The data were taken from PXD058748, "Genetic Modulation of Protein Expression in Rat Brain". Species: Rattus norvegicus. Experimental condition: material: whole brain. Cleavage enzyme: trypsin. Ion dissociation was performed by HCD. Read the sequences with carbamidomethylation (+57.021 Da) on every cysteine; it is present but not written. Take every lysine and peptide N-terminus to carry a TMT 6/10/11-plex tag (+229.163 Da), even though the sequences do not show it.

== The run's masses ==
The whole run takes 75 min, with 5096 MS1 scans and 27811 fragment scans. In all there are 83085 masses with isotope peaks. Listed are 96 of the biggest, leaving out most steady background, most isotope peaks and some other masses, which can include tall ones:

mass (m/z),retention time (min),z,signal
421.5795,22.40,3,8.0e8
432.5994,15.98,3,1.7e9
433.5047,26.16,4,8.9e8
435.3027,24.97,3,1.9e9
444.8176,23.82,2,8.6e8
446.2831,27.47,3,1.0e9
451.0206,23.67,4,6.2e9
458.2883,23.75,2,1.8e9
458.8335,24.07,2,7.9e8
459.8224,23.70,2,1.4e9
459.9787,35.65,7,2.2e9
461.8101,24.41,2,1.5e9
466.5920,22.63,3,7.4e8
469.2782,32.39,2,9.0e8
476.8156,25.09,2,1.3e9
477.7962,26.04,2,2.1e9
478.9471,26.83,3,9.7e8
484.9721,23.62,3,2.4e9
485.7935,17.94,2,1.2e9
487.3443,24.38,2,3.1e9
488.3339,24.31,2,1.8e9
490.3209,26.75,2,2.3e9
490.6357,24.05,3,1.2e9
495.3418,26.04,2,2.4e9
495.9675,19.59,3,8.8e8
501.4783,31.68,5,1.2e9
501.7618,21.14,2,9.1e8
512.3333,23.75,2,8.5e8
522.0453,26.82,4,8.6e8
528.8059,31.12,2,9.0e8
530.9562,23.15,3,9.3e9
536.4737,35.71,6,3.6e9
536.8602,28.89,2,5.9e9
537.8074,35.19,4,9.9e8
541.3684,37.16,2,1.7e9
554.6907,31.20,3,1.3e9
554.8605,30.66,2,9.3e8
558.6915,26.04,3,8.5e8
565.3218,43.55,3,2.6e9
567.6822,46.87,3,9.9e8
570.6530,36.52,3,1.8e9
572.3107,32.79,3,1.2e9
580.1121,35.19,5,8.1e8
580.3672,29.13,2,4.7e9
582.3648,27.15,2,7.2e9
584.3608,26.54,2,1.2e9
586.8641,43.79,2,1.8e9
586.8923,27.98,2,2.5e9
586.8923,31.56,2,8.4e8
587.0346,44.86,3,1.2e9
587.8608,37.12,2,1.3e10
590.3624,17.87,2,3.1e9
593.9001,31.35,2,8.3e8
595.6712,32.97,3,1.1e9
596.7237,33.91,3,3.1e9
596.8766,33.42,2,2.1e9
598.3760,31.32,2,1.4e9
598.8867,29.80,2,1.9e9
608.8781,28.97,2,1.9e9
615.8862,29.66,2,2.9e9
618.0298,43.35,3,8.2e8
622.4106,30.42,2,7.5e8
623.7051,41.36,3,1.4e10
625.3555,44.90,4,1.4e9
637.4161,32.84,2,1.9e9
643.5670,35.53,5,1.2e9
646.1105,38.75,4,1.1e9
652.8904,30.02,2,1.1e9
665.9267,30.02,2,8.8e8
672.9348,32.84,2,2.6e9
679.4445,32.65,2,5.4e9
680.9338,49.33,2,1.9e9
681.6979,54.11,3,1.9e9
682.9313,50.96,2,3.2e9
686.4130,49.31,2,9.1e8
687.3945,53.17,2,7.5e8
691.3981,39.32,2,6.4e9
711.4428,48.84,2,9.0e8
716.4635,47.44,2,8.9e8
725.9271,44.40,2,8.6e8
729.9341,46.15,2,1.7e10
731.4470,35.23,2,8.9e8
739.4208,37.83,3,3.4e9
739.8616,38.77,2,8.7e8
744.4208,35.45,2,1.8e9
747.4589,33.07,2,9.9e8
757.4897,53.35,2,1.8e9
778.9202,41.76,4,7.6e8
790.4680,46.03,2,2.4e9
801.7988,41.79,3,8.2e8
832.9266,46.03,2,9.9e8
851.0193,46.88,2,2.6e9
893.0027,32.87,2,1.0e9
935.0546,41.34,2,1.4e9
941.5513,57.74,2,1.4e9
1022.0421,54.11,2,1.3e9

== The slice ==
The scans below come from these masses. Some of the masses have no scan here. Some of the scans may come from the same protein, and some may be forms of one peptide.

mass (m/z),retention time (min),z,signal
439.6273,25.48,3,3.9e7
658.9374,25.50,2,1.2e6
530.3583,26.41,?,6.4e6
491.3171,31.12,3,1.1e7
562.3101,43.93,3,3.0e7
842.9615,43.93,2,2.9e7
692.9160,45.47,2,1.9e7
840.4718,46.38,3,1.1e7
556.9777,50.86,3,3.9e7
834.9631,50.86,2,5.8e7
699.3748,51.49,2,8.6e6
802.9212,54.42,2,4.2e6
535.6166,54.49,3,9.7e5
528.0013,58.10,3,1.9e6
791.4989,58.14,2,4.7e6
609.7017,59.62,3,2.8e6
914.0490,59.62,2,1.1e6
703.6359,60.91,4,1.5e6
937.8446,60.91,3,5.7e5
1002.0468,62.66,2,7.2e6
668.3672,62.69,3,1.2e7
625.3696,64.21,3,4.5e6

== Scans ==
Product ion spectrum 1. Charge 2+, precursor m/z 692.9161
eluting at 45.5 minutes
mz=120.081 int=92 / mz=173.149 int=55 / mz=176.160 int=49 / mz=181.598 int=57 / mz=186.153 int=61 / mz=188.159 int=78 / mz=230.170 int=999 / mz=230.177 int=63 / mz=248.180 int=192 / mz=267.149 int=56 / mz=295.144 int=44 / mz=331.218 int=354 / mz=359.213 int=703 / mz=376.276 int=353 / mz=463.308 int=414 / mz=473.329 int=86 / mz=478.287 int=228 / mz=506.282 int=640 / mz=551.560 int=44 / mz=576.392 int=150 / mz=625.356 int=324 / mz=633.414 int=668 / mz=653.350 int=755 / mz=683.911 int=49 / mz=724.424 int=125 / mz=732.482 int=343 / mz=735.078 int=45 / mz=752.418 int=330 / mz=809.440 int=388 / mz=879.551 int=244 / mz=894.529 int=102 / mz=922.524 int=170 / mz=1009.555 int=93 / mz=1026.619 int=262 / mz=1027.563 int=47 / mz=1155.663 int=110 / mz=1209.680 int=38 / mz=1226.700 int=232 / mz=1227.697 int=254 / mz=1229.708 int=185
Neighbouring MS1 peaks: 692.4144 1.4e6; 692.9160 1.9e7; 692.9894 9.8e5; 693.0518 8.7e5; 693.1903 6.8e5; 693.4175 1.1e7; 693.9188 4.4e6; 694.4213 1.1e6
Matches: {"EFFVGLSK": 0.99}
Annotated peaks:
* 376.276 = y1
* 463.308 = y2
* 576.392 = y3
* 633.414 = y4
* 732.482 = y5
* 879.551 = y6
* 1026.619 = y7
* 359.213 = b1
* 506.282 = b2
* 653.350 = b3
* 752.418 = b4
* 809.440 = b5
* 922.524 = b6
* 1009.555 = b7
* 331.218 = a1
* 478.287 = a2
* 625.356 = a3
* 724.424 = a4
* 894.529 = a6
* 683.911 = parent-H2O²⁺
* 267.149 = internal FF-CO
* 295.144 = internal FF
* 120.081 = immonium F
* 230.170 = cleaved tag

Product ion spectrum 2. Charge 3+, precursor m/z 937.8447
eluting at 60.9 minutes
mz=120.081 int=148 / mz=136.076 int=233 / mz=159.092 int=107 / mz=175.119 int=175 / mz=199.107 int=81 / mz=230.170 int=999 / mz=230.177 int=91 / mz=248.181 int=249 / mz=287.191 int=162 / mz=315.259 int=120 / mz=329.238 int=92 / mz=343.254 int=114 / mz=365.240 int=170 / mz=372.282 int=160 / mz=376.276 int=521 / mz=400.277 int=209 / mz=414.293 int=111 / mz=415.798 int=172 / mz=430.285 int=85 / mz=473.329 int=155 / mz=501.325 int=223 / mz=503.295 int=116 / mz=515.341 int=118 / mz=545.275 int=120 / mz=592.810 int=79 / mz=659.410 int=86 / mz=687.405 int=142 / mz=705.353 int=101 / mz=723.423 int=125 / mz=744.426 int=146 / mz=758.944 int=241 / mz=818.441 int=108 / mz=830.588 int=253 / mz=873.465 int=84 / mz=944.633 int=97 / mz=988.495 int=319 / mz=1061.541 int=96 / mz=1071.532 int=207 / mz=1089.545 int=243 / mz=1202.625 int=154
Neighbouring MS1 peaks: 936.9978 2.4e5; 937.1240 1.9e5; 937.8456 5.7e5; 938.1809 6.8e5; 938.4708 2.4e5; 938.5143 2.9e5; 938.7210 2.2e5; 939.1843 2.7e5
Matches: {"GITWGEDTLMEYLENPKK": 0.99}
Annotated peaks:
* 376.276 = y1
* 830.588 = y3
* 415.798 = y3²⁺
* 944.633 = y4
* 287.191 = b1
* 400.277 = b2
* 501.325 = b3
* 687.405 = b4
* 744.426 = b5
* 873.465 = b6
* 988.495 = b7
* 1089.545 = b8
* 1202.625 = b9
* 1071.532 = b8-H2O
* 372.282 = a2
* 473.329 = a3
* 659.410 = a4
* 136.076 = immonium Y
* 159.092 = immonium W
* 230.170 = cleaved tag

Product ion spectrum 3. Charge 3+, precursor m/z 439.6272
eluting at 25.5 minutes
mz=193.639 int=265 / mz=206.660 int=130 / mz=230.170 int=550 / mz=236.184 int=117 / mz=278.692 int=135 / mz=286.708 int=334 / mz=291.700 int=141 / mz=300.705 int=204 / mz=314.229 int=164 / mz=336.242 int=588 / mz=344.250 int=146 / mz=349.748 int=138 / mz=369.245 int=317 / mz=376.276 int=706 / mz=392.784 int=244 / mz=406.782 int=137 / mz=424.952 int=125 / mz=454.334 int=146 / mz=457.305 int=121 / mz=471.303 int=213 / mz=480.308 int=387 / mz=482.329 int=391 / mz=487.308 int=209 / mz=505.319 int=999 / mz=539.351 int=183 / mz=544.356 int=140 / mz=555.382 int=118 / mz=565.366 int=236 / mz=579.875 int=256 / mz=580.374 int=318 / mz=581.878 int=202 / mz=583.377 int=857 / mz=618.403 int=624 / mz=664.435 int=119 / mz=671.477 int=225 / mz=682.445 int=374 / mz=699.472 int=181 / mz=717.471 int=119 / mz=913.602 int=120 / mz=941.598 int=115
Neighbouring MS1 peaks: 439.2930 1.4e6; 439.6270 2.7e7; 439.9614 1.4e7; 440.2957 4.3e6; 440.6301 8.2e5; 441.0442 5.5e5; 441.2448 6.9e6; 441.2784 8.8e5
Matches: {"RLTVLEK": 0.99}
Annotated peaks:
* 376.276 = y1
* 505.319 = y2
* 618.403 = y3
* 717.471 = y4
* 193.639 = b1²⁺
* 300.705 = b3²⁺
* 699.472 = b4
* 406.782 = b5²⁺
* 941.598 = b6
* 471.303 = b6²⁺
* 487.308 = y2-H2O
* 482.329 = b2-NH3
* 583.377 = b3-NH3
* 291.700 = b3-H2O²⁺
* 682.445 = b4-NH3
* 671.477 = a4
* 913.602 = a6
* 230.170 = cleaved tag

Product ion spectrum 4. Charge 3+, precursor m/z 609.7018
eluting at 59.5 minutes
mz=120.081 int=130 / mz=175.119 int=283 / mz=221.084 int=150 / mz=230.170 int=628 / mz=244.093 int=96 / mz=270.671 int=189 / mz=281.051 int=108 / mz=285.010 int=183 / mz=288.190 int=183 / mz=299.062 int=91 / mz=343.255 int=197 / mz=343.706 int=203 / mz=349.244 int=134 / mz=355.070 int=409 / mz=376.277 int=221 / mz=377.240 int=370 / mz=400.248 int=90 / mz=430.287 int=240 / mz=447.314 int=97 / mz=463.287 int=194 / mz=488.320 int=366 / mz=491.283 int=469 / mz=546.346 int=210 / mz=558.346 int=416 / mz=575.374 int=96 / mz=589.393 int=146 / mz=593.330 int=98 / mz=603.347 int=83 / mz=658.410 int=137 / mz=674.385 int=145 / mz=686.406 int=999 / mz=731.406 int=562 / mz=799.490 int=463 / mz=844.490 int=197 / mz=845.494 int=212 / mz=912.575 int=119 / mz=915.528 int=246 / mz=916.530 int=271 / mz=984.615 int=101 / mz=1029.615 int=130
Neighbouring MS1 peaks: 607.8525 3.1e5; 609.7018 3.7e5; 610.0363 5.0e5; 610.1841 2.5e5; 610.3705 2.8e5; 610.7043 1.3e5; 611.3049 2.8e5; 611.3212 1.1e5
Matches: {"LSQQLLALGADVTLR": 0.99}
Annotated peaks:
* 175.119 = y1
* 488.320 = y4
* 603.347 = y5
* 674.385 = y6
* 731.406 = y7
* 844.490 = y8
* 915.528 = y9
* 343.255 = b1
* 430.287 = b2
* 558.346 = b3
* 686.406 = b4
* 799.490 = b5
* 912.575 = b6
* 658.410 = a4
* 244.093 = internal GAD
* 230.170 = cleaved tag
* 845.494 = y8+i
* 916.530 = y9+i

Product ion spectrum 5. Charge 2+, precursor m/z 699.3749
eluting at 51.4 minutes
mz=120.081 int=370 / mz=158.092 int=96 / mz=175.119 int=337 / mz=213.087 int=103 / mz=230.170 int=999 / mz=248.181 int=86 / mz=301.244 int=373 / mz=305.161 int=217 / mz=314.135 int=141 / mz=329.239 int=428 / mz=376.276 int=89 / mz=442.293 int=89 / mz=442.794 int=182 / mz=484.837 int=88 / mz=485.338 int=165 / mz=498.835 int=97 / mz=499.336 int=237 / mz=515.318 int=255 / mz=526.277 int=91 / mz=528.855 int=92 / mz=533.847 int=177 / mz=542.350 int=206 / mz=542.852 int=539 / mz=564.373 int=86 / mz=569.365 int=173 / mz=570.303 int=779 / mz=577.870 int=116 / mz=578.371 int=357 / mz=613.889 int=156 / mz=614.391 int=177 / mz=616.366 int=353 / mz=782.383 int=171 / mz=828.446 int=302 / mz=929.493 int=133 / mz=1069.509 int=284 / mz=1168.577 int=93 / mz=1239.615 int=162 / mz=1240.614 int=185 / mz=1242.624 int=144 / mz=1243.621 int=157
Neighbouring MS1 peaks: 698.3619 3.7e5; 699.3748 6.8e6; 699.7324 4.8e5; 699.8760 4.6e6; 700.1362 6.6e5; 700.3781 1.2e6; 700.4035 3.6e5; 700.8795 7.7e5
Matches: {"VWTPDTFFR": 0.99}
Annotated peaks:
* 175.119 = y1
* 570.303 = y4
* 782.383 = y6
* 1069.509 = y8
* 329.239 = b1
* 515.318 = b2
* 616.366 = b3
* 828.446 = b5
* 929.493 = b6
* 158.092 = y1-NH3
* 305.161 = y2-NH3
* 301.244 = a1
* 213.087 = internal PD
* 314.135 = internal TPD
* 120.081 = immonium F
* 230.170 = cleaved tag

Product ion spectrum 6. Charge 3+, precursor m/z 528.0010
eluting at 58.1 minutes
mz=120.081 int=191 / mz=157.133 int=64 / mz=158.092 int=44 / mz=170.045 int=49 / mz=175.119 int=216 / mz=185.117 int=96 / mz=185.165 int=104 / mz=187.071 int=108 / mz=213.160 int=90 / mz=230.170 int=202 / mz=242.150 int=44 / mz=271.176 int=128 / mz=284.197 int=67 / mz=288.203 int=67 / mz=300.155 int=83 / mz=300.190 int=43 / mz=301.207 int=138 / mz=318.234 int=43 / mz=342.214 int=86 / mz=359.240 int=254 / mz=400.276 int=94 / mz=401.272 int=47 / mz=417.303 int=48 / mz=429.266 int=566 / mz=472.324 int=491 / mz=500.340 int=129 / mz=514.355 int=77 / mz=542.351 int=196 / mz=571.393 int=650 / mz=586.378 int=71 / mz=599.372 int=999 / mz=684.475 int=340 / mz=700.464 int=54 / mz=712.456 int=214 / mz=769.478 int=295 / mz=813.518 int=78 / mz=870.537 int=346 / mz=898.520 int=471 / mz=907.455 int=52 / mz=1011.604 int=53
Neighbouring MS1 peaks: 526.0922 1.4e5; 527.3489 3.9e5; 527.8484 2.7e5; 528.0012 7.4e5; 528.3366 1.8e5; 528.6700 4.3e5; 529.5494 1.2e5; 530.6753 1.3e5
Matches: {"AQLGLGEIVLAIR": 0.99}
Annotated peaks:
* 175.119 = y1
* 288.203 = y2
* 359.240 = y3
* 472.324 = y4
* 571.393 = y5
* 684.475 = y6
* 813.518 = y7
* 870.537 = y8
* 301.207 = b1
* 429.266 = b2
* 542.351 = b3
* 599.372 = b4
* 712.456 = b5
* 769.478 = b6
* 898.520 = b7
* 1011.604 = b8
* 158.092 = y1-NH3
* 271.176 = y2-NH3
* 342.214 = y3-NH3
* 401.272 = a2
* 514.355 = a3
* 185.165 = internal IV-CO
* 187.071 = internal GE
* 213.160 = internal IV
* 242.150 = internal QL
* 284.197 = internal LGL
* 300.155 = internal LGE
* 230.170 = cleaved tag

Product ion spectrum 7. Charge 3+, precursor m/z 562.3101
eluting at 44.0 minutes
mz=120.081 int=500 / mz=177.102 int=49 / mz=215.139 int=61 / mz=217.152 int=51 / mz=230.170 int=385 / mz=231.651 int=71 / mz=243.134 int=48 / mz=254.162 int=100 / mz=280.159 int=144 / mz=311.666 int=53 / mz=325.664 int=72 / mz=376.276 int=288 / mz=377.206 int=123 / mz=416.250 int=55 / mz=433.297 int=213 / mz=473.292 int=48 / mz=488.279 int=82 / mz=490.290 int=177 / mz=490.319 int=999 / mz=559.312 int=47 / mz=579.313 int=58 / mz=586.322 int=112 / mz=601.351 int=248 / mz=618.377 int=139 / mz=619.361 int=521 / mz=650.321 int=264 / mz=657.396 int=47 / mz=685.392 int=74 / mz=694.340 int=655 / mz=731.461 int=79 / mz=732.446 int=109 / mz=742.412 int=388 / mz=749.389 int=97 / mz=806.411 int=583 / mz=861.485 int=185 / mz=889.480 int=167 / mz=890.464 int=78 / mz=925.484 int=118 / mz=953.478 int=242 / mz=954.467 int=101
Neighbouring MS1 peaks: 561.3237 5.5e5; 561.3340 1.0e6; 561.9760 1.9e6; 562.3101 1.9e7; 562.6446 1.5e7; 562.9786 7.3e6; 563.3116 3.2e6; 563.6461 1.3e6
Matches: {"WYDLM(+15.99)IQNK": 0.99}
Annotated peaks:
* 376.276 = y1
* 490.319 = y2
* 618.377 = y3
* 731.461 = y4
* 416.250 = b1
* 579.313 = b2
* 694.340 = b3
* 954.467 = b5
* 473.292 = y2-NH3
* 601.351 = y3-NH3
* 890.464 = b5-CH4SO
* 230.170 = cleaved tag

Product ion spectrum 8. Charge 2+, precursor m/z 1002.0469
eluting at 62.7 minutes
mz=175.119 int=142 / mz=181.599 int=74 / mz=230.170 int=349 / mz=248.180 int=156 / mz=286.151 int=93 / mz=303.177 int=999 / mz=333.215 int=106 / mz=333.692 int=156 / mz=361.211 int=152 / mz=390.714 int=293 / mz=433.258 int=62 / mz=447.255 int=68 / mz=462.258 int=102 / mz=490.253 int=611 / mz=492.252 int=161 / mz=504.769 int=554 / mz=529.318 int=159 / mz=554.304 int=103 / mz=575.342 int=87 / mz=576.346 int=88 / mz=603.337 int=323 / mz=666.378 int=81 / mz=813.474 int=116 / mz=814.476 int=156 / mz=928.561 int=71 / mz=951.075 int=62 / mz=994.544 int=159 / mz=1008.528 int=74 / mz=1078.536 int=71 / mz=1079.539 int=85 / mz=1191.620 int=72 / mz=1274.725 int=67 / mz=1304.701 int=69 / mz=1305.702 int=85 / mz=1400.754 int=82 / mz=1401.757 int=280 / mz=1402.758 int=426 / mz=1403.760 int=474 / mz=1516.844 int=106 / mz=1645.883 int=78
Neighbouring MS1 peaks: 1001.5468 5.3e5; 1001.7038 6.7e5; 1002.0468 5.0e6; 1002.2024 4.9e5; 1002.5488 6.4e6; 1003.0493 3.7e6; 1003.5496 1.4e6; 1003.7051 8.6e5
Matches: {"MELPIISSAMLIGDQR": 0.90}
Annotated peaks:
* 175.119 = y1
* 303.177 = y2
* 1400.754 = y13
* 361.211 = b1
* 490.253 = b2
* 603.337 = b3
* 813.474 = b5
* 286.151 = y2-NH3
* 333.215 = a1
* 462.258 = a2
* 575.342 = a3
* 230.170 = cleaved tag

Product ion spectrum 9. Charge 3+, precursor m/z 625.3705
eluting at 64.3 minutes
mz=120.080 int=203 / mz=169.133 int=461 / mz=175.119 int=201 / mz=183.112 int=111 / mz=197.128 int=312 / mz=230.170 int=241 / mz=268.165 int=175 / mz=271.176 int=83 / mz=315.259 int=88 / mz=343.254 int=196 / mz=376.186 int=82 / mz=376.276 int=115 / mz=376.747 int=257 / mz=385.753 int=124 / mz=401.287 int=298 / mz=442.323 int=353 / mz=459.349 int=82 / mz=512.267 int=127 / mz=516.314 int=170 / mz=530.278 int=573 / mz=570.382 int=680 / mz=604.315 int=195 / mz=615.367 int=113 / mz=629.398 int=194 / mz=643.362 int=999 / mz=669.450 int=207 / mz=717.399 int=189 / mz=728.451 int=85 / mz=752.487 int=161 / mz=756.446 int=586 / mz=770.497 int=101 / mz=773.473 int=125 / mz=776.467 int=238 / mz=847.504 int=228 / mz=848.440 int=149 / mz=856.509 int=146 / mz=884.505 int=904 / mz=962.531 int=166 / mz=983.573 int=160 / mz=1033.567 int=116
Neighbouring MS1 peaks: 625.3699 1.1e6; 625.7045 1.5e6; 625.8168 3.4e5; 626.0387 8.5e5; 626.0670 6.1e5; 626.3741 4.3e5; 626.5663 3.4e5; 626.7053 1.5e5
Matches: {"IVQVTAADAFLDLIR": 0.99}
Annotated peaks:
* 175.119 = y1
* 401.287 = y3
* 516.314 = y4
* 629.398 = y5
* 776.467 = y6
* 847.504 = y7
* 962.531 = y8
* 1033.567 = y9
* 343.254 = b1
* 442.323 = b2
* 570.382 = b3
* 669.450 = b4
* 770.497 = b5
* 271.176 = y2-NH3
* 752.487 = b5-H2O
* 315.259 = a1
* 376.186 = internal FLD
* 120.080 = immonium F
* 230.170 = cleaved tag

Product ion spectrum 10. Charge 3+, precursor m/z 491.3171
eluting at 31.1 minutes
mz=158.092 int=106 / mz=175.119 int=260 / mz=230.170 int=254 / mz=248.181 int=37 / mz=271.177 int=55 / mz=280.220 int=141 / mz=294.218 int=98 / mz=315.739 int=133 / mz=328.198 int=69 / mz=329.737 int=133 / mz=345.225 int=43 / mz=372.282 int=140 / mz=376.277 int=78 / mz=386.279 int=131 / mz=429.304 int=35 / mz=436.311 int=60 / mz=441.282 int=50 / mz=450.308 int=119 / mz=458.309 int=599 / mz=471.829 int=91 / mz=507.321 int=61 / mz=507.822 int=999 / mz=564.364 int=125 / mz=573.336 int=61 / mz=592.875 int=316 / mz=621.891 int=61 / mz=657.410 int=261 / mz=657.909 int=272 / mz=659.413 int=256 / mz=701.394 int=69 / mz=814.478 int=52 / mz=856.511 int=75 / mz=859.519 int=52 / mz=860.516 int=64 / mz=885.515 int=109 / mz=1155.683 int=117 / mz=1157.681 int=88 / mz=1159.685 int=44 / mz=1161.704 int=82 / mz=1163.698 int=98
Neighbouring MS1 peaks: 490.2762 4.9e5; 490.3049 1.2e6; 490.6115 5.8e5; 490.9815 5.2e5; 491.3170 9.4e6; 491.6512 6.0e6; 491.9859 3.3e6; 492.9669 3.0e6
Matches: {"KALQDLGLR": 0.99}
Annotated peaks:
* 175.119 = y1
* 345.225 = y3
* 458.309 = y4
* 573.336 = y5
* 701.394 = y6
* 814.478 = y7
* 885.515 = y8
* 294.218 = b1²⁺
* 329.737 = b2²⁺
* 386.279 = b3²⁺
* 450.308 = b4²⁺
* 507.822 = b5²⁺
* 564.364 = b6²⁺
* 592.875 = b7²⁺
* 158.092 = y1-NH3
* 271.177 = y2-NH3
* 328.198 = y3-NH3
* 441.282 = y4-NH3
* 230.170 = cleaved tag

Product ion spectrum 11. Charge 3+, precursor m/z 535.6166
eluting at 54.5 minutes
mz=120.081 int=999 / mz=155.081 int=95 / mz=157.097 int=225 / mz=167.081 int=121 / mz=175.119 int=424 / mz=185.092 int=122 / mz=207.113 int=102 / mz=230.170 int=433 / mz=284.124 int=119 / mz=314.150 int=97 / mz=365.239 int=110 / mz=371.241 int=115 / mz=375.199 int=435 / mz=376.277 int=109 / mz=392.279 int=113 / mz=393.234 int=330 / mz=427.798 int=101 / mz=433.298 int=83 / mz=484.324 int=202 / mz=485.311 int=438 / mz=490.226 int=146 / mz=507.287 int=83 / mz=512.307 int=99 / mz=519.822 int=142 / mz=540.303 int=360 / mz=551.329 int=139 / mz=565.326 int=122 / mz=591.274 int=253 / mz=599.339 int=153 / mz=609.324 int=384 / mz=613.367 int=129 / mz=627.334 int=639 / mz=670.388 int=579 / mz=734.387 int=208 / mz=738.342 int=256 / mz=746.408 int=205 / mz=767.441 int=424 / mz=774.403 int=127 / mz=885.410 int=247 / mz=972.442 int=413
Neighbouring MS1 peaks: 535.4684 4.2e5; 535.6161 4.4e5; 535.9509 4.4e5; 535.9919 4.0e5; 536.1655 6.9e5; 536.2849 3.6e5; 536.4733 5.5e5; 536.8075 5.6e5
Matches: {"YFSFPGELLM(+15.99)R": 0.99}
Annotated peaks:
* 175.119 = y1
* 734.387 = y6
* 393.234 = b1
* 540.303 = b2
* 627.334 = b3
* 774.403 = b4
* 371.241 = y3-CH4SO
* 484.324 = y4-CH4SO
* 613.367 = y5-CH4SO
* 670.388 = y6-CH4SO
* 767.441 = y7-CH4SO
* 609.324 = b3-H2O
* 365.239 = a1
* 512.307 = a2
* 599.339 = a3
* 746.408 = a4
* 284.124 = internal PGE
* 120.081 = immonium F
* 230.170 = cleaved tag

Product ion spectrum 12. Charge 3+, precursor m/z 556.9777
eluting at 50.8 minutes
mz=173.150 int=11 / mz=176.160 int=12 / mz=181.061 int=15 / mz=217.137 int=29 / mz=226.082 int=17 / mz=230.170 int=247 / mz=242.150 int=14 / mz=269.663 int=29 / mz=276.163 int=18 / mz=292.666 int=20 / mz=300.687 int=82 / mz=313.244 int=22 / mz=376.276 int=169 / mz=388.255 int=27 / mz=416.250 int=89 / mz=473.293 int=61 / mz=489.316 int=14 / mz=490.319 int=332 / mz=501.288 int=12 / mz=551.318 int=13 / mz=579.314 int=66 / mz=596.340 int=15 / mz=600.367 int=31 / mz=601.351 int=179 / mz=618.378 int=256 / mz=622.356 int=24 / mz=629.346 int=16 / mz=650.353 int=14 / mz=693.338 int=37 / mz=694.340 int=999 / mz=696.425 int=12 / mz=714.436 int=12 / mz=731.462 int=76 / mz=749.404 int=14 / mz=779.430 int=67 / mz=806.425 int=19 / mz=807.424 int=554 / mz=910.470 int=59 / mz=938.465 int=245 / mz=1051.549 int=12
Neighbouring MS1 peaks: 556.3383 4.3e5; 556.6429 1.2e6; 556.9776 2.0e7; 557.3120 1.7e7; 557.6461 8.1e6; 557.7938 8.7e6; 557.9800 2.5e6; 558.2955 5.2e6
Against scan 7, this peptide measures about 16.00 Da lighter. Shared peaks include that scan's b1, b2, b3, y1, y2, y3 and y4. Shifted by that mass: scan 7's b5 to 938.465.
Matches: {"WYDLMIQNK": 0.99}
Annotated peaks:
* 376.276 = y1
* 490.319 = y2
* 618.378 = y3
* 731.462 = y4
* 416.250 = b1
* 579.314 = b2
* 694.340 = b3
* 807.424 = b4
* 938.465 = b5
* 1051.549 = b6
* 473.293 = y2-NH3
* 600.367 = y3-H2O
* 601.351 = y3-NH3
* 714.436 = y4-NH3
* 388.255 = a1
* 551.318 = a2
* 779.430 = a4
* 910.470 = a5
* 242.150 = internal IQ
* 230.170 = cleaved tag

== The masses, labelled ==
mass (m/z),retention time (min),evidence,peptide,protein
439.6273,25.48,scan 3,RLTVLEK,Acsbg1
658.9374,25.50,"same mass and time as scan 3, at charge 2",RLTVLEK,Acsbg1
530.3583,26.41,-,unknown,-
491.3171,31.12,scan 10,KALQDLGLR,Ddah2
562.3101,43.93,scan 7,WYDLM(+15.99)IQNK,Aldh5a1
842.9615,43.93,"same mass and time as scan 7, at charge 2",WYDLM(+15.99)IQNK,Aldh5a1
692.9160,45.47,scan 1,EFFVGLSK,Ddah2 (or a close relative)
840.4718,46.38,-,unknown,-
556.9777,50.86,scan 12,WYDLMIQNK,Aldh5a1
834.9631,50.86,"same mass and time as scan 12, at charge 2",WYDLMIQNK,Aldh5a1
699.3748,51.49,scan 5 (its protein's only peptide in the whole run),VWTPDTFFR,Gabra4 (rests on one peptide)
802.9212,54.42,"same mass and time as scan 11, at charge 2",YFSFPGELLM(+15.99)R,Slc1a3 (or a close relative)
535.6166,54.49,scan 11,YFSFPGELLM(+15.99)R,Slc1a3 (or a close relative)
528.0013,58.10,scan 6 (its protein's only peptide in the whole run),AQLGLGEIVLAIR,Ttc33 (rests on one peptide)
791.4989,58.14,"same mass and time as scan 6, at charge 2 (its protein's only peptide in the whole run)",AQLGLGEIVLAIR,Ttc33 (rests on one peptide)
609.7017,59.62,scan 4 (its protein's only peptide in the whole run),LSQQLLALGADVTLR,Clip3 (rests on one peptide)
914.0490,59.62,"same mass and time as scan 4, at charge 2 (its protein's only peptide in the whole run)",LSQQLLALGADVTLR,Clip3 (rests on one peptide)
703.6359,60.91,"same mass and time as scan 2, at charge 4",GITWGEDTLMEYLENPKK,Cycs
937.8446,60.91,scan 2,GITWGEDTLMEYLENPKK,Cycs
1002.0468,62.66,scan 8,MELPIISSAMLIGDQR,Acsbg1
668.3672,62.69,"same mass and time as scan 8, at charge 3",MELPIISSAMLIGDQR,Acsbg1
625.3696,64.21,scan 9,IVQVTAADAFLDLIR,Slc1a3

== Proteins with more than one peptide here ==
- Scans 1 and 10: 2 peptides of Putative hydrolase DDAH2 (Ddah2, Q6MG60). These scans cover residues 105-113 and 135-142 of its 285 residues. 1 of the peptides could also come from a close relative.
- Scans 3 and 8: 2 peptides of Long-chain-fatty-acid--CoA ligase ACSBG1 (Acsbg1, Q924N5). These scans cover residues 586-601 and 701-707 of its 721 residues.
- Scans 9 and 11: 2 peptides of Excitatory amino acid transporter 1 (Slc1a3, P24942). These scans cover residues 80-90 and 161-175 of its 543 residues. 1 of the peptides could also come from a close relative.